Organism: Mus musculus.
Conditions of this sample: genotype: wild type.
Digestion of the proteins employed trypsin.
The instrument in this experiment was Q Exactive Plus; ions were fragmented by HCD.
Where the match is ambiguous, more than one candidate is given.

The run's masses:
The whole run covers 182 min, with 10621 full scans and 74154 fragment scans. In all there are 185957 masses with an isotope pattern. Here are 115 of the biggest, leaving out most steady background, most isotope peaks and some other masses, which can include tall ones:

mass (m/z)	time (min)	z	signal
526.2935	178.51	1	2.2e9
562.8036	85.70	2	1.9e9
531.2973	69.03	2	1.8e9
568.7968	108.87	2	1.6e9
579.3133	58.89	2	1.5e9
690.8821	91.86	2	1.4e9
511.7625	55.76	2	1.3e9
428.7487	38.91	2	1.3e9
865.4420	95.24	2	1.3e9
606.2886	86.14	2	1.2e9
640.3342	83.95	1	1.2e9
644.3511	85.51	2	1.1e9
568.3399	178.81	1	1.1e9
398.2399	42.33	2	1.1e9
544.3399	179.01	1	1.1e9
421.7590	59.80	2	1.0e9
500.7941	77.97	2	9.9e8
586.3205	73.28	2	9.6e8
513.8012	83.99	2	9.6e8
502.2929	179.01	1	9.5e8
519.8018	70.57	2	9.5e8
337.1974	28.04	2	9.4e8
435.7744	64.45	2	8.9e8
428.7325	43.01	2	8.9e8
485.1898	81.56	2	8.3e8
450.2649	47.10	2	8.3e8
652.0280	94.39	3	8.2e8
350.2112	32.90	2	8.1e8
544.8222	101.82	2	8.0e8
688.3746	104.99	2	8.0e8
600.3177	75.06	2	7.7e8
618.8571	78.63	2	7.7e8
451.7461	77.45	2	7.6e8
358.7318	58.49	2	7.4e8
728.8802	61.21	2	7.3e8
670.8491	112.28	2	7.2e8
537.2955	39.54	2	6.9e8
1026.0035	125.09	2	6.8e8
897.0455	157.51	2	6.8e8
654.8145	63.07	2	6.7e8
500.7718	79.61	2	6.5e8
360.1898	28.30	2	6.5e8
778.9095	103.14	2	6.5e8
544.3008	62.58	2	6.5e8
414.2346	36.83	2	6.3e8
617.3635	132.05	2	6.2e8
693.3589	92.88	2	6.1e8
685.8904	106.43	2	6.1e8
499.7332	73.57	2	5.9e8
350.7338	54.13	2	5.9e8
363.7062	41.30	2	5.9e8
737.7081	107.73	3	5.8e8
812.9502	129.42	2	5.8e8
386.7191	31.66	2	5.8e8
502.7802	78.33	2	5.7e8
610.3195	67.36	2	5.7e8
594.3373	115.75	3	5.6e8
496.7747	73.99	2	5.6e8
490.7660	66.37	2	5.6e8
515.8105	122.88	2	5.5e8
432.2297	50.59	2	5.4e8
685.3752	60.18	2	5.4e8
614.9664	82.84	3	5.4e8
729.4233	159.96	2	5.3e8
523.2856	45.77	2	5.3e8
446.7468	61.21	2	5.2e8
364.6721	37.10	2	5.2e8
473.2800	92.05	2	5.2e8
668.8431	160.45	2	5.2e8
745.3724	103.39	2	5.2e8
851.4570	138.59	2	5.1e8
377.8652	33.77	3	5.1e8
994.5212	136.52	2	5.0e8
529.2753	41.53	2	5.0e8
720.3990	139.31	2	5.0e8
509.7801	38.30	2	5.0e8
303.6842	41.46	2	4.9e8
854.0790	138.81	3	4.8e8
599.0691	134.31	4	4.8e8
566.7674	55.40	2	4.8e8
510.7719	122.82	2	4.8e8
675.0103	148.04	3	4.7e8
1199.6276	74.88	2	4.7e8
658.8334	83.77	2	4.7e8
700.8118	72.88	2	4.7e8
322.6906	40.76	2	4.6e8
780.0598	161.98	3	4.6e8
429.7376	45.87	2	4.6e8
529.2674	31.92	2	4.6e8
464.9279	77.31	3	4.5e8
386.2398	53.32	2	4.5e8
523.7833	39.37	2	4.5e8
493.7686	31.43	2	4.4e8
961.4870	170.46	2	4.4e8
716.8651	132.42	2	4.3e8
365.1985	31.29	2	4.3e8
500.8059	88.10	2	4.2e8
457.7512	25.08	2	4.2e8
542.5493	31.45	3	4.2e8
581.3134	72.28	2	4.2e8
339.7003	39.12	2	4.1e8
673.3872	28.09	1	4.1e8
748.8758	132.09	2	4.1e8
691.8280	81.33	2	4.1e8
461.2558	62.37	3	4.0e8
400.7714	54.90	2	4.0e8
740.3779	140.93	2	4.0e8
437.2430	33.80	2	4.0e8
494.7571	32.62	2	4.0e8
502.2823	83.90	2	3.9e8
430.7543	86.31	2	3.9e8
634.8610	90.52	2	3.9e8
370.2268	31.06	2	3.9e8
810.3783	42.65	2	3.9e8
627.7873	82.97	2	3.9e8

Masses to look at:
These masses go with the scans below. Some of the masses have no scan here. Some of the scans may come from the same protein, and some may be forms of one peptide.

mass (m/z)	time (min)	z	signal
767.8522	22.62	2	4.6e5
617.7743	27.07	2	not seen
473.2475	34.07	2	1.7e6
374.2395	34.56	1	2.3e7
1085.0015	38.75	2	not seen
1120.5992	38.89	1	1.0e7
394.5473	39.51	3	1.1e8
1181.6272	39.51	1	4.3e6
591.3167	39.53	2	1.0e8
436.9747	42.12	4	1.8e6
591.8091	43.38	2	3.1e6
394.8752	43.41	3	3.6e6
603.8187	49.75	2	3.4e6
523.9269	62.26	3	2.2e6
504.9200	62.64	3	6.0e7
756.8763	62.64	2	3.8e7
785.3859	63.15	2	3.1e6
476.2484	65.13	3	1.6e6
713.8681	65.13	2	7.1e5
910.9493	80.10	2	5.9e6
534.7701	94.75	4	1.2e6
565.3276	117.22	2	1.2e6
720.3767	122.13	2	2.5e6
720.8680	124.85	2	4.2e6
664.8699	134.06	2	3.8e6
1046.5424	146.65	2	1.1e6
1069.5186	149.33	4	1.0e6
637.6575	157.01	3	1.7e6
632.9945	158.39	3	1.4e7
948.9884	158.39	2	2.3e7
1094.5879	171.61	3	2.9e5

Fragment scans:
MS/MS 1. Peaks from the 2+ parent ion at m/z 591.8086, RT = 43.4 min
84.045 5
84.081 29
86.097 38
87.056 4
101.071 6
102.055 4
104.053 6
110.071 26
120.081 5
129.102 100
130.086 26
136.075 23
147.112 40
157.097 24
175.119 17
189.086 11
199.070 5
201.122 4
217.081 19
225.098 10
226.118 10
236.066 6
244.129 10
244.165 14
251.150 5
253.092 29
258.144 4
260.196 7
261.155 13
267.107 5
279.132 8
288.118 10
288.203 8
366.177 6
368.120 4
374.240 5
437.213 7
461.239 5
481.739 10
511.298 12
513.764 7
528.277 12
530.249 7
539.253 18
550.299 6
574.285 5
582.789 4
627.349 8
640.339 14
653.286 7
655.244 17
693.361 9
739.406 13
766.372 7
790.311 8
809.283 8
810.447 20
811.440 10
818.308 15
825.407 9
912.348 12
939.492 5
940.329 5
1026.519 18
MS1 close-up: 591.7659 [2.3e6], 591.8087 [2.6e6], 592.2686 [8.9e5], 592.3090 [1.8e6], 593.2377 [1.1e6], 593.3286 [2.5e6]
Putative peptide: GVSQ[Deamidated]AVEHINK, probability 99%
Identified fragments: {"129.102": "a2", "147.112": "y1", "86.097": "immonium L/I", "84.081": "immonium K-17", "130.086": "y1-17", "110.071": "immonium H", "157.097": "b2", "810.447": "y7", "217.081": "int SQ[Deamidated]", "1026.519": "y9", "640.339": "y5", "739.406": "y6", "261.155": "y2", "511.298": "y4", "189.086": "int SQ[Deamidated]-28", "288.118": "int SQ[Deamidated]A", "226.118": "b3-18", "244.129": "b3", "513.764": "y9^2", "437.213": "int AVEH", "366.177": "int VEH", "251.150": "int HI", "939.492": "y8", "374.240": "y3", "461.239": "y8-18^2", "199.070": "int SQ[Deamidated]-18", "84.045": "immonium E-18", "267.107": "int EH", "102.055": "immonium E", "87.056": "immonium N"}

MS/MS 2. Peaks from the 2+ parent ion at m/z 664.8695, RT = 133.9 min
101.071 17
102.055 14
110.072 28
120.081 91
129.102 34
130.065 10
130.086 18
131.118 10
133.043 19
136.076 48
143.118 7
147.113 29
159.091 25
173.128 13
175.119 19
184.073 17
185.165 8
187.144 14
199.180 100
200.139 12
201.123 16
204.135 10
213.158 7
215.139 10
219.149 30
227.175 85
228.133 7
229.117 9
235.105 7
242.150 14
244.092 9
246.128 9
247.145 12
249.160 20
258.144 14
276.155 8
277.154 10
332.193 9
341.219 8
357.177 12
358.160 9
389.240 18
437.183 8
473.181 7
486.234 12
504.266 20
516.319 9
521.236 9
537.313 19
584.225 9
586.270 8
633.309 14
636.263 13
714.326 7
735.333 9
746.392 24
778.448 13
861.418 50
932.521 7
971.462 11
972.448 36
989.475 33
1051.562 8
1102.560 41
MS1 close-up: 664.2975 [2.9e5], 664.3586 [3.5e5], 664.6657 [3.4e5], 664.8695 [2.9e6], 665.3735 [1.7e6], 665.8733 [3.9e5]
Putative peptide: LLIQDLEDLEK, probability 99%
Identified fragments: {"199.180": "a2", "227.175": "b2", "861.418": "y7", "1102.560": "y9", "972.448": "y8-17", "129.102": "y1-18", "989.475": "y8", "147.113": "y1", "746.392": "y6", "504.266": "y4", "130.086": "y1-17", "389.240": "y3", "101.071": "immonium Q", "201.123": "int DL-28", "258.144": "y2-18", "102.055": "immonium E", "242.150": "int IQ", "633.309": "y5", "486.234": "y8-18^2", "357.177": "int IQD", "971.462": "y8-18", "358.160": "int DLE", "229.117": "int DL", "244.092": "int QD", "276.155": "y2"}

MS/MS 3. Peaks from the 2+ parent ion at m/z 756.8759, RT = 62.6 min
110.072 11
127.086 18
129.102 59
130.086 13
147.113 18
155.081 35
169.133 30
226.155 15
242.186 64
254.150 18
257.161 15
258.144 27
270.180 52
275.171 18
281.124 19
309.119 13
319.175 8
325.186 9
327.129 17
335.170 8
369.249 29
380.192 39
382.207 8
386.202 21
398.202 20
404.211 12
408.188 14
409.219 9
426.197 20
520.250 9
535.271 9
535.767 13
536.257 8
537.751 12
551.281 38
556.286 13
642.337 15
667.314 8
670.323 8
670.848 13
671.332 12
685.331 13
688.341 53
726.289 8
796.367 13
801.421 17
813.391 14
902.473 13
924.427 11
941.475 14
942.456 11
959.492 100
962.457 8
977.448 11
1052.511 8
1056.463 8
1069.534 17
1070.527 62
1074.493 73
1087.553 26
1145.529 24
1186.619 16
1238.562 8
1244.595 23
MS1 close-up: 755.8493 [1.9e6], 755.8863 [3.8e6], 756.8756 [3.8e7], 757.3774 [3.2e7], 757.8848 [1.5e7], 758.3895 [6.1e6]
Putative peptide: GDGPVQGTIHFEQK, probability 99%
Identified fragments: {"959.492": "y8", "1070.527": "y9-17", "129.102": "y1-18", "688.341": "y5", "551.281": "y4", "155.081": "int GP", "258.144": "y2-17", "1087.553": "y9", "386.202": "y3-18", "426.197": "b5", "398.202": "a5", "254.150": "int GPV", "275.171": "y2", "127.086": "int GP-28", "147.113": "y1", "1069.534": "y9-18", "801.421": "y6", "327.129": "b4", "1186.619": "y10", "642.337": "y11^2", "257.161": "y2-18", "408.188": "b5-18", "941.475": "y8-18", "670.848": "y12^2", "535.767": "y9-17^2", "309.119": "b4-18", "130.086": "y1-17", "902.473": "y7", "404.211": "y3", "110.072": "immonium H", "942.456": "y8-17", "325.186": "int PVQ", "535.271": "y9-18^2", "409.219": "int GTIH", "962.457": "b10", "670.323": "y5-18", "1238.562": "b12", "382.207": "int GPVQ"}

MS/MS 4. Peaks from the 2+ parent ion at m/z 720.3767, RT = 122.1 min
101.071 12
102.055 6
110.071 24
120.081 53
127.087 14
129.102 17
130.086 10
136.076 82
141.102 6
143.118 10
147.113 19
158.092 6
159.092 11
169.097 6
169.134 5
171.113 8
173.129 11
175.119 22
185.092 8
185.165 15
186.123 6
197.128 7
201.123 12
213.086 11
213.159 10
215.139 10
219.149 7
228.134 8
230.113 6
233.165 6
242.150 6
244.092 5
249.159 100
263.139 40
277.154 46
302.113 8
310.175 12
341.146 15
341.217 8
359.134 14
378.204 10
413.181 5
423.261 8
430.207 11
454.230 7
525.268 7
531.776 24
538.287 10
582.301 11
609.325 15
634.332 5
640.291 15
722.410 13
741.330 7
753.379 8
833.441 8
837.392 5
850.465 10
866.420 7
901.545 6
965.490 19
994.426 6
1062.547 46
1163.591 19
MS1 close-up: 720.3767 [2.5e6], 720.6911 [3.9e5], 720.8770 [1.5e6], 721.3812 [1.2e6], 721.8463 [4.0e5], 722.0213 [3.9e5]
Putative peptide: YITPDQLADLYK, probability 99%
Identified fragments: {"249.159": "a2", "136.076": "immonium Y", "277.154": "b2", "1062.547": "y9", "531.776": "y9^2", "1163.591": "y10", "965.490": "y8", "147.113": "y1", "129.102": "y1-18", "609.325": "y5", "341.146": "int PDQ", "640.291": "int PDQLAD", "722.410": "y6", "310.175": "y2", "101.071": "immonium Q", "213.086": "int PD", "582.301": "y10^2", "215.139": "int IT", "850.465": "y7", "538.287": "y4", "130.086": "y1-17", "378.204": "b3", "833.441": "y7-17", "185.092": "int PD-28", "423.261": "y3", "197.128": "int IT-18", "525.268": "int PDQLA", "454.230": "int PDQL", "242.150": "int QL", "244.092": "int DQ"}

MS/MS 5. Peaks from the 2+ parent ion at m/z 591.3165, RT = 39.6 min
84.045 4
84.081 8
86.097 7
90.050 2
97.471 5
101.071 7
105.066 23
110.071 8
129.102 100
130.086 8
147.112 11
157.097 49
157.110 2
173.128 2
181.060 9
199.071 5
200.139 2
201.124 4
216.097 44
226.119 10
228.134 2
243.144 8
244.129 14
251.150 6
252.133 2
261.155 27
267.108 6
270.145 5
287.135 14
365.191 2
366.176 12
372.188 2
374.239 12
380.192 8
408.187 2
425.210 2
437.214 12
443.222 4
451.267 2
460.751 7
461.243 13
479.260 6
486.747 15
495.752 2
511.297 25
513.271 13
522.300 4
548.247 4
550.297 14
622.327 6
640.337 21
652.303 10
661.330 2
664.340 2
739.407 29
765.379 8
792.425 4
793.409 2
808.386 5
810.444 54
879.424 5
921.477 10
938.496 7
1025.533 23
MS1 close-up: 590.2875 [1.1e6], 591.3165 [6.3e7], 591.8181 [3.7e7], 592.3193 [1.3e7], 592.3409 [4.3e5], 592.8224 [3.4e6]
Relative to scan 1, this peptide measures about 0.98 Da lighter. The peaks in common include scan 1's b3, y1, y2, y3, y4, y5, y6 and y7. Moved by the same mass, divided by the ion's charge: scan 1's y8 to 938.496, y9 to 1025.533, y9^2 to 513.271.
Putative peptide: GVSQAVEHINK, probability 99%
Identified fragments: {"129.102": "a2", "810.444": "y7", "157.097": "b2", "216.097": "int SQ", "739.407": "y6", "261.155": "y2", "511.297": "y4", "1025.533": "y9", "640.337": "y5", "287.135": "int SQA", "244.129": "b3", "513.271": "y9^2", "461.243": "b9^2", "374.239": "y3", "437.214": "int AVEH", "366.176": "int VEH", "147.112": "y1", "921.477": "b9", "226.119": "b3-18", "84.081": "immonium K-17", "243.144": "y2-18", "380.192": "int EHI", "110.071": "immonium H", "130.086": "y1-17", "101.071": "immonium Q", "938.496": "y8", "460.751": "y8-18^2", "86.097": "immonium L/I", "622.327": "y5-18", "267.108": "int EH", "479.260": "int VEHI", "251.150": "int HI", "808.386": "b8", "84.045": "immonium E-18", "443.222": "b5", "228.134": "int IN", "200.139": "int IN-28", "365.191": "int HIN", "425.210": "b5-18", "372.188": "b4"}

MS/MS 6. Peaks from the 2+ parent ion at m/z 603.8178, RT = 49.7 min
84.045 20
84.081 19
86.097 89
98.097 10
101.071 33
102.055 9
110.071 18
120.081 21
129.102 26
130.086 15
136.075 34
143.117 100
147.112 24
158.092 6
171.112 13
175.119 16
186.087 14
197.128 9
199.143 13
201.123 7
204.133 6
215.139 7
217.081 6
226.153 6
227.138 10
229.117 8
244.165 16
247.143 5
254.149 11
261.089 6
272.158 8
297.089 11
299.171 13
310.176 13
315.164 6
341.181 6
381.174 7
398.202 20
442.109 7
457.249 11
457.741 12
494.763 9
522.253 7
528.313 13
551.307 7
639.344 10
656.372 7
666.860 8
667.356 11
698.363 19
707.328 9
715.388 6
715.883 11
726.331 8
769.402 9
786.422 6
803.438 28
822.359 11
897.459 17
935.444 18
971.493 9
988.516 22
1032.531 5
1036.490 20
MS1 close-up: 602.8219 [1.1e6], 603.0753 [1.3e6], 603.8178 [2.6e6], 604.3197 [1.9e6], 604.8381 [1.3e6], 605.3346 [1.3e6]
Putative peptide: RVPVMDAQYK, probability 90%
Identified fragments: {"136.075": "immonium Y", "101.071": "immonium Q", "129.102": "y1-18", "147.112": "y1", "84.045": "immonium Q-17", "698.363": "b6", "84.081": "immonium K-17", "897.459": "b8", "130.086": "y1-17", "310.176": "y2", "769.402": "b7", "522.253": "b9-17^2"}

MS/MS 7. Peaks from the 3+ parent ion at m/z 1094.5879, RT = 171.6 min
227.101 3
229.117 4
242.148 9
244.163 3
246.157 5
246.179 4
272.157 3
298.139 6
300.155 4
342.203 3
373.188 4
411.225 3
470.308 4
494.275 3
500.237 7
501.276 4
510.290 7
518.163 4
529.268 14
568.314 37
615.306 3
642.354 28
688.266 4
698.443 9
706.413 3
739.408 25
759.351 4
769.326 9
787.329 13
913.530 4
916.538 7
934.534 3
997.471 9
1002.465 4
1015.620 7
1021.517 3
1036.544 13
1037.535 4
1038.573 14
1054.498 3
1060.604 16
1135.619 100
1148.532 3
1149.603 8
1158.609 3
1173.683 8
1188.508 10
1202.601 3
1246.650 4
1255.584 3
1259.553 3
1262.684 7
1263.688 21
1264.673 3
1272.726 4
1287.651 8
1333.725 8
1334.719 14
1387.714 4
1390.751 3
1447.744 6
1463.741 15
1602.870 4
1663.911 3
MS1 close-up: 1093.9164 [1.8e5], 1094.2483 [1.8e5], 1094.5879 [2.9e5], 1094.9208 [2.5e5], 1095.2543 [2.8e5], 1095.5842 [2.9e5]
Putative peptide: GGC[Carbamidomethyl]DQGLVPIPLLANLTVEAQPPWLPGLEAR, probability 90%
Identified fragments: {"1135.619": "y10", "568.314": "y10^2", "642.354": "y6", "1263.688": "y11", "1463.741": "y13", "1334.719": "y12", "1038.573": "y9", "787.329": "b8", "769.326": "b8-18", "997.471": "b10", "246.157": "y2", "688.266": "b7", "300.155": "int VEA", "518.163": "b5", "1246.650": "y11-17", "229.117": "int VE", "494.275": "int PPWL", "1663.911": "y15"}

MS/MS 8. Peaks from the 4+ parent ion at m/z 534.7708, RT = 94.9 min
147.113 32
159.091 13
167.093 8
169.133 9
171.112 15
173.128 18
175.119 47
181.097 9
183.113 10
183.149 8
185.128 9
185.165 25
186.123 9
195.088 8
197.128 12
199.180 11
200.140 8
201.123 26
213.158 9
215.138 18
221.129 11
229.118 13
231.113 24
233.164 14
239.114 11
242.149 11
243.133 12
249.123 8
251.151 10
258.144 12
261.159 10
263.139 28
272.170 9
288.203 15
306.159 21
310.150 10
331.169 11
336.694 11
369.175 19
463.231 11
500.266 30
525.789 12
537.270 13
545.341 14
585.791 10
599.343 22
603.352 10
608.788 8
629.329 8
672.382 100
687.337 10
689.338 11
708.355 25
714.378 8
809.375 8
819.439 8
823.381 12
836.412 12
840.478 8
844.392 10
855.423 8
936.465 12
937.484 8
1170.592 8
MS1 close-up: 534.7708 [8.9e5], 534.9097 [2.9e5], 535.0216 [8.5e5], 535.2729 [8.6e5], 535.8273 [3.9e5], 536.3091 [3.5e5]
Putative peptide: VATHLEDLSPHLDPTAYEK, probability 90%
Identified fragments: {"147.113": "y1", "708.355": "y6", "171.112": "b2", "537.270": "y9^2", "258.144": "y2-18", "936.465": "y8", "823.381": "y7", "585.791": "y10^2", "855.423": "y15-18^2"}

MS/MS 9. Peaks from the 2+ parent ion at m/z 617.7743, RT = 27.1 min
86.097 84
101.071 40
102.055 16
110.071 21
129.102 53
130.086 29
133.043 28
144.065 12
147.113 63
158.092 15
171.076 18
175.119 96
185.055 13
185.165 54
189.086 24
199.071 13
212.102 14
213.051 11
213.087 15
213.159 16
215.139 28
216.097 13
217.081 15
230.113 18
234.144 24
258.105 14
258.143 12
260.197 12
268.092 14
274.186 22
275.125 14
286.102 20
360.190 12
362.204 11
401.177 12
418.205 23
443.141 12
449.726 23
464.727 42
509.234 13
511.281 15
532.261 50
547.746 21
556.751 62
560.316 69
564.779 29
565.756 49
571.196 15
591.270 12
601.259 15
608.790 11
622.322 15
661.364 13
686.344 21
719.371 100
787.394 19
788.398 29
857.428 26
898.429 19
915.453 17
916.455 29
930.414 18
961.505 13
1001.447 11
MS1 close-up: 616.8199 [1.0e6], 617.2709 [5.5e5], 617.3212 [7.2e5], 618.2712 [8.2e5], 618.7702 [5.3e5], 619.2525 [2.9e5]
Putative peptide: DTC[Carbamidomethyl]GAC[Carbamidomethyl]HTALK at M+1, probability 60%
Identified fragments: {"86.097": "immonium L/I", "147.113": "y1", "129.102": "y1-18", "130.086": "y1-17", "133.043": "immonium C(cam)", "857.428": "y8", "189.086": "a2", "110.071": "immonium H", "217.081": "b2", "509.234": "y9^2", "199.071": "b2-18", "260.197": "y2"}

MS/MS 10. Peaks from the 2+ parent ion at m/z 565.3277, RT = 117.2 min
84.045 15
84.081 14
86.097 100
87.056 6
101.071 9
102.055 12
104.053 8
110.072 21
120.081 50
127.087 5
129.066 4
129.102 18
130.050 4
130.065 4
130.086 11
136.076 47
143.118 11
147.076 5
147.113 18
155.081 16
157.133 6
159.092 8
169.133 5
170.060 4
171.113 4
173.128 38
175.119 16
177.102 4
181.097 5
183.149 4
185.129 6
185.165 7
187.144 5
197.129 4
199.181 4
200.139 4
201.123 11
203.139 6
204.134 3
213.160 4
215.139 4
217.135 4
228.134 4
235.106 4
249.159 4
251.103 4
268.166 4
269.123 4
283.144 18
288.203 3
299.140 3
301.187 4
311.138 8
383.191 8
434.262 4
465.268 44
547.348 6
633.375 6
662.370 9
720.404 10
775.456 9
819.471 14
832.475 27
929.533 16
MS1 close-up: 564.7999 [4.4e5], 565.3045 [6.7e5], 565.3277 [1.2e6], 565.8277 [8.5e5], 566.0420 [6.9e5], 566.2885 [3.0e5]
Putative peptide: SLPGLDLSSLK, probability 99%
Identified fragments: {"86.097": "immonium L/I", "465.268": "y9^2", "173.128": "a2", "832.475": "y8", "147.113": "y1", "129.102": "y1-18", "929.533": "y9", "84.081": "immonium K-17", "201.123": "b2", "130.086": "y1-17", "662.370": "y6", "775.456": "y7", "383.191": "int PGLD", "547.348": "y5", "434.262": "y4", "268.166": "int LPG"}

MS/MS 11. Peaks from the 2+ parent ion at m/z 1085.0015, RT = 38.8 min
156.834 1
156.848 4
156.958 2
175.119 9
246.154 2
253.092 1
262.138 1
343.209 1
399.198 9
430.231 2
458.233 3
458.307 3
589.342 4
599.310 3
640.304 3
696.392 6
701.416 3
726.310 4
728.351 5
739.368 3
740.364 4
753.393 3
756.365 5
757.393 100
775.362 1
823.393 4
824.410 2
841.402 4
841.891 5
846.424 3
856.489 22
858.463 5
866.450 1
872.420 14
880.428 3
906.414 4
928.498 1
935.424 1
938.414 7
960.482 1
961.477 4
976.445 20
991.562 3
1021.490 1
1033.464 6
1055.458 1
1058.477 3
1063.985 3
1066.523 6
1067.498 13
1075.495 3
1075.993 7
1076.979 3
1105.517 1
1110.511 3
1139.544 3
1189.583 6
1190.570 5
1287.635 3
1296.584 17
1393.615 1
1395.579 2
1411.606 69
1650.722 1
Putative peptide: IGGEEGGRPQEADDPAAGSQAR at M+1, probability 90%
Identified fragments: {"757.393": "y8", "1411.606": "b14", "1296.584": "b13", "872.420": "y9", "175.119": "y1", "1075.993": "precursor-17^2", "841.891": "y17^2", "756.365": "b8", "906.414": "y18^2", "740.364": "y8-17", "1075.495": "precursor-18^2", "1110.511": "b11", "1058.477": "y11", "246.154": "y2", "1650.722": "b17", "1393.615": "b14-18"}

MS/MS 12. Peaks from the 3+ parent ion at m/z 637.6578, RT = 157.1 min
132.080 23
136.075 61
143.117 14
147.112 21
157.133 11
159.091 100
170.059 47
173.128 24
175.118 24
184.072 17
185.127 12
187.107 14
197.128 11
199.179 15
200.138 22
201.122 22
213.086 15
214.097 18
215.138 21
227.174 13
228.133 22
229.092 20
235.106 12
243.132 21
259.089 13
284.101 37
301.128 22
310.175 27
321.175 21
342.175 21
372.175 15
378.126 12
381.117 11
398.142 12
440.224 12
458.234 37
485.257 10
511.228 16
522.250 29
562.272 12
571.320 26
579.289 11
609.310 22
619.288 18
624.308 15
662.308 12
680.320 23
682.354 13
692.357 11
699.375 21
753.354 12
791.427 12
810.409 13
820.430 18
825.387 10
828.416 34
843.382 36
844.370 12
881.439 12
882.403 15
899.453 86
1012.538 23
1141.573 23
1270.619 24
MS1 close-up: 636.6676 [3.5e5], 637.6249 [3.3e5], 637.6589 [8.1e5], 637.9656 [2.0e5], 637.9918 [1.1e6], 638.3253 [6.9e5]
Putative peptide: WNNLLEEIAEQLHSSK, probability 99%
Identified fragments: {"159.091": "immonium W", "899.453": "y8", "284.101": "b2-17", "458.234": "y4", "828.416": "y7", "571.320": "y5", "1270.619": "y11", "1012.538": "y9", "1141.573": "y10", "301.128": "b2", "200.138": "int NL-28", "228.133": "int NL", "342.175": "int NNL", "147.112": "y1", "321.175": "y3", "215.138": "int LE-28", "699.375": "y6", "243.132": "int LE", "229.092": "int NN", "511.228": "b4-17", "372.175": "int LEE", "199.179": "int LL-28", "624.308": "b5-17", "810.409": "y7-18", "227.174": "int LL", "682.354": "y6-17", "259.089": "int EE", "440.224": "y4-18", "753.354": "b6-17", "185.127": "int IA", "398.142": "b3-17", "881.439": "y8-18", "157.133": "int IA-28", "692.357": "y12^2", "485.257": "int LLEE"}

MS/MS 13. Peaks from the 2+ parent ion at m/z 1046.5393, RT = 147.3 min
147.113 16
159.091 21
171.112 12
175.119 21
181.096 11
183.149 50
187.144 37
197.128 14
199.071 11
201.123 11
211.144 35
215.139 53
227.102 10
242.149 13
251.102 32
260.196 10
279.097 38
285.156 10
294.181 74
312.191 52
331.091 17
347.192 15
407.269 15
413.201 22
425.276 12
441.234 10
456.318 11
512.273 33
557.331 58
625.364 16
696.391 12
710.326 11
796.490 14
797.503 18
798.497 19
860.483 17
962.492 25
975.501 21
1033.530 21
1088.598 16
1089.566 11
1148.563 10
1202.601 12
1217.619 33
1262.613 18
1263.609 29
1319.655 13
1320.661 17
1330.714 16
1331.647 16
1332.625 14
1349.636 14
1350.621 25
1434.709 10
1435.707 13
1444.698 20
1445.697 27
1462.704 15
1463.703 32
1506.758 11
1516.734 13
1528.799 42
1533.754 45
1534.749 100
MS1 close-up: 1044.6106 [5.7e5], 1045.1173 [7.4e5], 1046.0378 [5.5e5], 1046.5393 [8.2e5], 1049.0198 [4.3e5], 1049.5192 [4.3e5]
Putative peptide: DYLGNPTIEIDTQLEELK at M+1, probability 85%
Identified fragments: {"1528.799": "y13", "279.097": "b2", "1217.619": "y10", "251.102": "a2", "975.501": "y8", "860.483": "y7", "1088.598": "y9", "147.113": "y1", "1330.714": "y11", "1332.625": "b12", "260.196": "y2"}

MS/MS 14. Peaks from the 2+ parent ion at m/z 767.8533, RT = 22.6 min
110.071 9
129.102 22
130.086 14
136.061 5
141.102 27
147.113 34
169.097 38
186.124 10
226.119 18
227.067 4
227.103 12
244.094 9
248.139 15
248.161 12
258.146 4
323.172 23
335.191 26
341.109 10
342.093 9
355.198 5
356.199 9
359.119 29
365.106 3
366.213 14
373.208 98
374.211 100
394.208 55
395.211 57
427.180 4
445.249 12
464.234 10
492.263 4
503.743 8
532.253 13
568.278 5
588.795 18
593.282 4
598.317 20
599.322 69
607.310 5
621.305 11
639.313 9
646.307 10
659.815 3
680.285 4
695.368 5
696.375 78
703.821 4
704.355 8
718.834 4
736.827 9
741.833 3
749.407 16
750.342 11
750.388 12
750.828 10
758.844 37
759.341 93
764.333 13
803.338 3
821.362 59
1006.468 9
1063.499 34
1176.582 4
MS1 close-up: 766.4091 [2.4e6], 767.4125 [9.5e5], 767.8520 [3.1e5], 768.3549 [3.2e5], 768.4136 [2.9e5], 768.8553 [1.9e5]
Putative peptide: QDDLGK[Carbamidomethyl]GGNEESTK, probability 75%
Identified fragments: {"759.341": "precursor-17^2", "821.362": "y8", "758.844": "precursor-18^2", "147.113": "y1", "1063.499": "y10", "359.119": "b3", "335.191": "y3", "129.102": "y1-18", "588.795": "y11^2", "130.086": "y1-17", "532.253": "y10^2", "764.333": "y7", "248.161": "y2", "646.307": "y12^2", "464.234": "y4", "341.109": "b3-18", "342.093": "b3-17", "244.094": "b2", "503.743": "y9^2", "1176.582": "y11", "703.821": "y13^2", "227.067": "b2-17"}

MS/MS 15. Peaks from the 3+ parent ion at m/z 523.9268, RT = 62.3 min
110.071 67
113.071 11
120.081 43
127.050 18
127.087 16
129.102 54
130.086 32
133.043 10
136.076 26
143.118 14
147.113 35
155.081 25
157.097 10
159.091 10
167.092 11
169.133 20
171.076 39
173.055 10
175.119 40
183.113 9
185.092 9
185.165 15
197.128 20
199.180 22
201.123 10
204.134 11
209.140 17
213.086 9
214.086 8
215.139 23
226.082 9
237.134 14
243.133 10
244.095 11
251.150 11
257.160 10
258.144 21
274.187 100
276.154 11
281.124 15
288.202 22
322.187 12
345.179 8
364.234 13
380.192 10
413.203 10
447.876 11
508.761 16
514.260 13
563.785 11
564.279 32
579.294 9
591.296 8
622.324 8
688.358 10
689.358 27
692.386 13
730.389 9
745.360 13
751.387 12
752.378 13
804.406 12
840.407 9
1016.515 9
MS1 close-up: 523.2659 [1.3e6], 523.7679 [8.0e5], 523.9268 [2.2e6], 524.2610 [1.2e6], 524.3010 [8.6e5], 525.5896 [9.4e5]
Putative peptide: GDGPVQGTIH[Carbamidomethyl]FEQK, probability 35%
Identified fragments: {"110.071": "immonium H", "129.102": "y1-18", "120.081": "immonium F", "147.113": "y1", "564.279": "y9-17^2", "130.086": "y1-17", "258.144": "y2-17", "508.761": "y8^2", "745.360": "y5", "563.785": "y9-18^2", "173.055": "b2", "257.160": "y2-18", "1016.515": "y8", "622.324": "y10^2"}

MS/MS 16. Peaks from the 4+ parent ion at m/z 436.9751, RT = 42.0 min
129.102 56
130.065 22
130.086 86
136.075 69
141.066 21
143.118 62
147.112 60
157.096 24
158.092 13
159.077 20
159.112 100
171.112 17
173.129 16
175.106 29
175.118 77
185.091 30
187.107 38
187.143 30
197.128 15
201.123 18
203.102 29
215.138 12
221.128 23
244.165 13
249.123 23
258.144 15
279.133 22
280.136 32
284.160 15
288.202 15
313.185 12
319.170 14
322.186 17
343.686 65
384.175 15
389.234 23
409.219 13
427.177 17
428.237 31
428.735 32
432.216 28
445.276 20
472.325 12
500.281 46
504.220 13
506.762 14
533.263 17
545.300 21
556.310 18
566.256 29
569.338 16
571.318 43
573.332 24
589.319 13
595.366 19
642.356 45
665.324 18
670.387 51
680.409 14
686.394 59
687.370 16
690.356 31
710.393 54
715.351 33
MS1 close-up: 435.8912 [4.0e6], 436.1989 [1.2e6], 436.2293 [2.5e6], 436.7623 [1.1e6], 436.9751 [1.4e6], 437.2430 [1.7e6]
Putative peptide: no reliable match

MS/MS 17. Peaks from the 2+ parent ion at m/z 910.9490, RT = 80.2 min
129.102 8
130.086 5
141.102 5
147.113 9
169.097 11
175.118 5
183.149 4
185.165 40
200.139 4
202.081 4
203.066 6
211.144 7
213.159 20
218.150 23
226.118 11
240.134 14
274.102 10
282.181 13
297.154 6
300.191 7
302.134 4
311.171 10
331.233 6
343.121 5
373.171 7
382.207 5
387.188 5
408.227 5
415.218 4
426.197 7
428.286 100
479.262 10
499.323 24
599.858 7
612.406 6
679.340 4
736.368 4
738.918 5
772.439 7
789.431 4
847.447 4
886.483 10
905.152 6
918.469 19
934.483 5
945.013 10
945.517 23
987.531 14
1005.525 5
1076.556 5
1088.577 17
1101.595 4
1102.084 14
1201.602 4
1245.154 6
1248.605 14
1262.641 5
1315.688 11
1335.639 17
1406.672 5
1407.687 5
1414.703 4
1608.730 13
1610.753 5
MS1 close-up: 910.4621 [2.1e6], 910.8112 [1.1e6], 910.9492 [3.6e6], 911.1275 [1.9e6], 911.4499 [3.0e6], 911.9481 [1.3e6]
Putative peptide: none found

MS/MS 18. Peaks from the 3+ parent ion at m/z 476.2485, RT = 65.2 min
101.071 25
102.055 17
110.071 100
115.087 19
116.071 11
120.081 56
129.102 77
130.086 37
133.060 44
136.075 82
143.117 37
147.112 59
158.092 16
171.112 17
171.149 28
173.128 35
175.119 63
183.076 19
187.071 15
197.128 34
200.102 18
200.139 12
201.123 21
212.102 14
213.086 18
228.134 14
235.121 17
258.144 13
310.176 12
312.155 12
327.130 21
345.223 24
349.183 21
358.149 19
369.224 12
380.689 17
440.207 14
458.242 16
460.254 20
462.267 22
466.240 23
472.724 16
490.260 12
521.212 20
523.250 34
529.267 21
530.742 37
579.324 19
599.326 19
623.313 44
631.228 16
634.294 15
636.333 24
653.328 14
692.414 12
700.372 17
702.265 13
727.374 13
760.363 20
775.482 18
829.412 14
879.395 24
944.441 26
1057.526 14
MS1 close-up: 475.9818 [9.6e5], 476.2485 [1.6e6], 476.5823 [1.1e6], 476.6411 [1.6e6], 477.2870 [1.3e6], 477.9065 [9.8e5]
Putative peptide: AQGILDETHISSR, probability 99%
Identified fragments: {"110.071": "immonium H", "175.119": "y1", "944.441": "y8", "101.071": "immonium Q", "462.267": "y4", "349.183": "y3", "529.267": "y9^2", "183.076": "b2-17", "599.326": "y5", "200.102": "b2", "700.372": "y6", "102.055": "immonium E", "472.724": "y8^2", "158.092": "y1-17", "829.412": "y7", "1057.526": "y9"}

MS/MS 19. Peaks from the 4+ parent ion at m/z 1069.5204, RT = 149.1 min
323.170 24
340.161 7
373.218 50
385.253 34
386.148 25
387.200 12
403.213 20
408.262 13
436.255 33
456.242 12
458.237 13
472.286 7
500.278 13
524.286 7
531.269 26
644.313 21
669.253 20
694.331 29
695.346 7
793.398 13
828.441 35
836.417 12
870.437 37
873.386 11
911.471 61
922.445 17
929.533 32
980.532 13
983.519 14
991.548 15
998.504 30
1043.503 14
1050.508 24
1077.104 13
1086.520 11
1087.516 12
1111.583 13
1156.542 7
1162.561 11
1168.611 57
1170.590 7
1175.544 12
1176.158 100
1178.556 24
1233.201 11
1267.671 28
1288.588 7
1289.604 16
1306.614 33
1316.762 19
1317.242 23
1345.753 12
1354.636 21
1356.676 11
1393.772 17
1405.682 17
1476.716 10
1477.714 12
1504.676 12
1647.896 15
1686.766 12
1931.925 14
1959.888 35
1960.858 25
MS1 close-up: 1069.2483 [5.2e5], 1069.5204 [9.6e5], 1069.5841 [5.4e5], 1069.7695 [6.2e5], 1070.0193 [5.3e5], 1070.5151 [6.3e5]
Putative peptide: VNEDTMEPLRDSEGLC[Carbamidomethyl]IPC[Carbamidomethyl]QPGEPGLLVGQINQQDPLR, probability 90%
Identified fragments: {"1168.611": "y10", "870.437": "y7", "1959.888": "b17", "385.253": "y3", "1267.671": "y11", "386.148": "int PC[Carbamidomethyl]Q", "1354.636": "y36^3", "1647.896": "y15", "983.519": "y8", "500.278": "y4", "1111.583": "y9", "1686.766": "b15", "1504.676": "b27^2"}

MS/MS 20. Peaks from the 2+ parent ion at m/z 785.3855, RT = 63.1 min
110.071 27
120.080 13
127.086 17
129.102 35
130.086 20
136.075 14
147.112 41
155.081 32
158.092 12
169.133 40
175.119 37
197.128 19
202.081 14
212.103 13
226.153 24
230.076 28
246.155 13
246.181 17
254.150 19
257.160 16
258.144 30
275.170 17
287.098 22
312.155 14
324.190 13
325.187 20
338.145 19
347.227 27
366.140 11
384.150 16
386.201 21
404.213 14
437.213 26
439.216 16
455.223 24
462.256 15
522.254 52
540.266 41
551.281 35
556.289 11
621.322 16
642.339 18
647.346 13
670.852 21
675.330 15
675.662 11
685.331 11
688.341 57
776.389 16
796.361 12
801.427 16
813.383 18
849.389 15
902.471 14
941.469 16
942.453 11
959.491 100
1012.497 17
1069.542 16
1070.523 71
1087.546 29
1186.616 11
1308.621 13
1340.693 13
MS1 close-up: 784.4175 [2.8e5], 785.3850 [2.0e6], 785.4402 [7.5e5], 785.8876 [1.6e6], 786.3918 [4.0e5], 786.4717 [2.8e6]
Relative to scan 3, the neutral mass is about 57.02 Da heavier. The peaks in common include scan 3's y5, y6, y7, y8, y9, y10, y11^2 and y12^2. Moved by the same mass: scan 3's b4 to 384.150.
Putative peptide: [Carbamidomethyl]-GDGPVQGTIHFEQK, probability 70%
Identified fragments: {"959.491": "y8", "1070.523": "y9-17", "688.341": "y5", "147.112": "y1", "169.133": "int PV-28", "129.102": "y1-18", "551.281": "y4", "155.081": "int GP", "258.144": "y2-17", "1087.546": "y9", "230.076": "b2", "110.071": "immonium H", "287.098": "b3", "670.852": "y12^2", "386.201": "y3-18", "130.086": "y1-17", "325.187": "int PVQ", "197.128": "int PV", "254.150": "int GPV", "642.339": "y11^2", "275.170": "y2", "127.086": "int GP-28", "1069.542": "y9-18", "257.160": "y2-18", "801.427": "y6", "384.150": "b4", "404.213": "y3", "202.081": "a2", "902.471": "y7", "120.080": "immonium F", "1340.693": "y12", "1186.616": "y10", "366.140": "b4-18"}

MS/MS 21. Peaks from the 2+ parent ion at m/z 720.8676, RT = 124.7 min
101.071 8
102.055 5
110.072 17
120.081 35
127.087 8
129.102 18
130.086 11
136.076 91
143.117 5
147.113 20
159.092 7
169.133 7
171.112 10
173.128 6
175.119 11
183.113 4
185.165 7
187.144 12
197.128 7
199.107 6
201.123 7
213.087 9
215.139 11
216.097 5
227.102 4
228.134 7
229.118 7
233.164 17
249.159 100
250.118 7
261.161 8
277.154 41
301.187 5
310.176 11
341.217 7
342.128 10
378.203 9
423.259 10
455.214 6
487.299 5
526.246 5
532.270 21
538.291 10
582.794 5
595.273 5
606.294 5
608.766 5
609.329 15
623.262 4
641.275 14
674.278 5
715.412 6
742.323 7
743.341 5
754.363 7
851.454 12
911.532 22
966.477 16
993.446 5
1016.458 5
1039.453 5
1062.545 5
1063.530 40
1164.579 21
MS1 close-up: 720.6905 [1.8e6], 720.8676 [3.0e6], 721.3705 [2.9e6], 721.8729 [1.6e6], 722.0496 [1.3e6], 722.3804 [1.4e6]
Against scan 4, this peptide measures about 0.98 Da heavier. Recurring here: scan 4's b2, b3, y1, y2, y3, y4 and y5. Moved by the same mass, divided by the ion's charge: that scan's y7 to 851.454, y8 to 966.477, y9 to 1063.530, y9^2 to 532.270, y10 to 1164.579.
Putative peptide: YITPDQ[Deamidated]LADLYK, probability 98%
Identified fragments: {"249.159": "a2", "136.076": "immonium Y", "277.154": "b2", "1063.530": "y9", "1164.579": "y10", "532.270": "y9^2", "147.113": "y1", "129.102": "y1-18", "966.477": "y8", "609.329": "y5", "641.275": "int PDQ[Deamidated]LAD", "851.454": "y7", "187.144": "int IT-28", "215.139": "int IT", "130.086": "y1-17", "310.176": "y2", "171.112": "int TP-28", "538.291": "y4", "342.128": "int PDQ[Deamidated]", "423.259": "y3", "378.203": "b3", "213.087": "int PD", "201.123": "int DL-28", "229.118": "int DL", "197.128": "int IT-18", "199.107": "int TP", "455.214": "int PDQ[Deamidated]L", "582.794": "y10^2"}

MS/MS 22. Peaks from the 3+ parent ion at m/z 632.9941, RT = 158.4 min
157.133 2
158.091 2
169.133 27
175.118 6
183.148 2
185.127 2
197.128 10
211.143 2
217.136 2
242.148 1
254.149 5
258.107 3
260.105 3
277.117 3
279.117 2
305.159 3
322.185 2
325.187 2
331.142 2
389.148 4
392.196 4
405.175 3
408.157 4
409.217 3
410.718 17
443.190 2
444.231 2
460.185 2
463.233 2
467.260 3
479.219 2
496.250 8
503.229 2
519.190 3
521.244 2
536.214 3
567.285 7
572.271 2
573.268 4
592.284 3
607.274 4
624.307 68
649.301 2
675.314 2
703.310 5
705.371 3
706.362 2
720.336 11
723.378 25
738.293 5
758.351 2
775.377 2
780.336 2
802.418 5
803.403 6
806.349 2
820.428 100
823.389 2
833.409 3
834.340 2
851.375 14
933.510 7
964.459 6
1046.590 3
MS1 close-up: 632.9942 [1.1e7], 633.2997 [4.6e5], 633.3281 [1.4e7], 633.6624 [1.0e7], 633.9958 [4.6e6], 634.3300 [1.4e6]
Putative peptide: LAMQEFMILPVGASSFR, probability 99%
Identified fragments: {"820.428": "y8", "624.307": "y6", "169.133": "int PV-28", "723.378": "y7", "410.718": "y8^2", "851.375": "b7", "720.336": "b6", "197.128": "int PV", "496.250": "y4", "567.285": "y5", "933.510": "y9", "964.459": "b8", "803.403": "y8-17", "175.118": "y1", "802.418": "y8-18", "254.149": "int PVG", "703.310": "b6-17", "573.268": "b5", "392.196": "int FMI", "408.157": "int EFM", "389.148": "int MQE", "260.105": "int MQ", "536.214": "int MQEF", "405.175": "int QEF", "258.107": "int QE", "409.217": "y3", "705.371": "y7-18", "305.159": "y2-17", "1046.590": "y10", "467.260": "y9^2", "277.117": "int EF", "460.185": "int AMQE", "325.187": "int PVGA", "185.127": "b2", "521.244": "int EFMI", "279.117": "int FM", "331.142": "int AMQ", "211.143": "int LP", "157.133": "a2", "183.148": "int LP-28", "479.219": "y4-17", "158.091": "y1-17", "322.185": "y2"}

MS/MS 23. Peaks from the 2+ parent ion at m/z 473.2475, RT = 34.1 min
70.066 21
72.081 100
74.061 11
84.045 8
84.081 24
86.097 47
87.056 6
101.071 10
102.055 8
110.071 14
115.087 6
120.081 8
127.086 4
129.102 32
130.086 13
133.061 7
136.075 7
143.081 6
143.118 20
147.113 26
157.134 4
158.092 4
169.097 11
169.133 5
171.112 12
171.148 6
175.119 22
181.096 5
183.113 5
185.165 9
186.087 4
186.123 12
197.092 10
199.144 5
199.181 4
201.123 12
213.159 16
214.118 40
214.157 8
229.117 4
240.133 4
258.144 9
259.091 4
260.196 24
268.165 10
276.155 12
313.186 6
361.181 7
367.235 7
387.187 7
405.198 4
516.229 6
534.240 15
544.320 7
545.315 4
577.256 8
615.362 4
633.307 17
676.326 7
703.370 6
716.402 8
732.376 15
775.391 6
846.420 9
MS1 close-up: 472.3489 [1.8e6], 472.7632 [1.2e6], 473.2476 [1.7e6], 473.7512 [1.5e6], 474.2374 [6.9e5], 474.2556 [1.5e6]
Putative peptide: VNVVEQ[Deamidated]EK, probability 99%
Identified fragments: {"72.081": "immonium V", "214.118": "b2", "129.102": "y1-18", "147.113": "y1", "84.081": "immonium K-17", "633.307": "y5", "534.240": "y4", "732.376": "y6", "130.086": "y1-17", "186.123": "a2", "276.155": "y2", "197.092": "b2-17", "258.144": "y2-18", "846.420": "y7", "102.055": "immonium E", "84.045": "immonium E-18", "387.187": "y3-18", "313.186": "b3", "516.229": "y4-18", "87.056": "immonium N", "405.198": "y3"}

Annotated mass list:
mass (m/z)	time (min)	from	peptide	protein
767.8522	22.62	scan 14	QDDLGK[Carbamidomethyl]GGNEESTK (uncertain)	Sod1, if the peptide is right
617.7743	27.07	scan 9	DTC[Carbamidomethyl]GAC[Carbamidomethyl]HTALK at M+1 (uncertain)	Syne1, if the peptide is right
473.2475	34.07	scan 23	VNVVEQ[Deamidated]EK	Eno1
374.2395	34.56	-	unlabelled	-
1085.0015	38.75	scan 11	IGGEEGGRPQEADDPAAGSQAR at M+1	Smpd3
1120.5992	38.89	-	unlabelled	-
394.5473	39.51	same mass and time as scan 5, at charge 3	GVSQAVEHINK	Eno1
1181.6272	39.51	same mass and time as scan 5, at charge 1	GVSQAVEHINK	Eno1
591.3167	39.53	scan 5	GVSQAVEHINK	Eno1
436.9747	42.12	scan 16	unlabelled	-
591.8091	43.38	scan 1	GVSQ[Deamidated]AVEHINK	Eno1
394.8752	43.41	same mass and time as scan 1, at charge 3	GVSQ[Deamidated]AVEHINK	Eno1
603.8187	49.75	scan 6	RVPVMDAQYK	Syne1
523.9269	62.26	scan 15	GDGPVQGTIH[Carbamidomethyl]FEQK (only a guess)	Sod1, if the peptide is right
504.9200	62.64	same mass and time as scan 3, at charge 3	GDGPVQGTIHFEQK	Sod1
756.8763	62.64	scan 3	GDGPVQGTIHFEQK	Sod1
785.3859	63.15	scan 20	[Carbamidomethyl]-GDGPVQGTIHFEQK (uncertain)	Sod1, if the peptide is right
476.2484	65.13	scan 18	AQGILDETHISSR	Syne1
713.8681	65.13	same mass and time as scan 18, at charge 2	AQGILDETHISSR	Syne1
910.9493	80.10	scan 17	unlabelled	-
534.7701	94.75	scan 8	VATHLEDLSPHLDPTAYEK	Syne1
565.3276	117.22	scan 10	SLPGLDLSSLK	Cplx3
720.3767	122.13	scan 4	YITPDQLADLYK	Eno1
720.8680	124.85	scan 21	YITPDQ[Deamidated]LADLYK	Eno1
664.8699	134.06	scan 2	LLIQDLEDLEK	Syne1
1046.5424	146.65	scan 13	DYLGNPTIEIDTQLEELK at M+1	Syne1
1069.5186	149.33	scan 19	VNEDTMEPLRDSEGLC[Carbamidomethyl]IPC[Carbamidomethyl]QPGEPGLLVGQINQQDPLR	Slc27a1
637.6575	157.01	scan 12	WNNLLEEIAEQLHSSK	Syne1
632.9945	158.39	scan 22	LAMQEFMILPVGASSFR	Eno1
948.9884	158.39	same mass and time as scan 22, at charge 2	LAMQEFMILPVGASSFR	Eno1
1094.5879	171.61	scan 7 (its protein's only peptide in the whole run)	GGC[Carbamidomethyl]DQGLVPIPLLANLTVEAQPPWLPGLEAR	Arsa (rests on one peptide)

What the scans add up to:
- Scans 1, 4, 5, 21, 22 and 23: 4 peptides of Alpha-enolase (Eno1, P17182). These scans cover residues 61-71, 82-89, 163-179 and 270-281 of its 434 residues.
- Scans 2, 6, 8, 12, 13 and 18: 6 peptides of Nesprin-1 (Syne1, Q6ZWR6). These scans cover residues 744-764, 3660-3672, 4833-4851, 5342-5359 and 7223-7238 of its 8799 residues. Scan 9 may belong here too.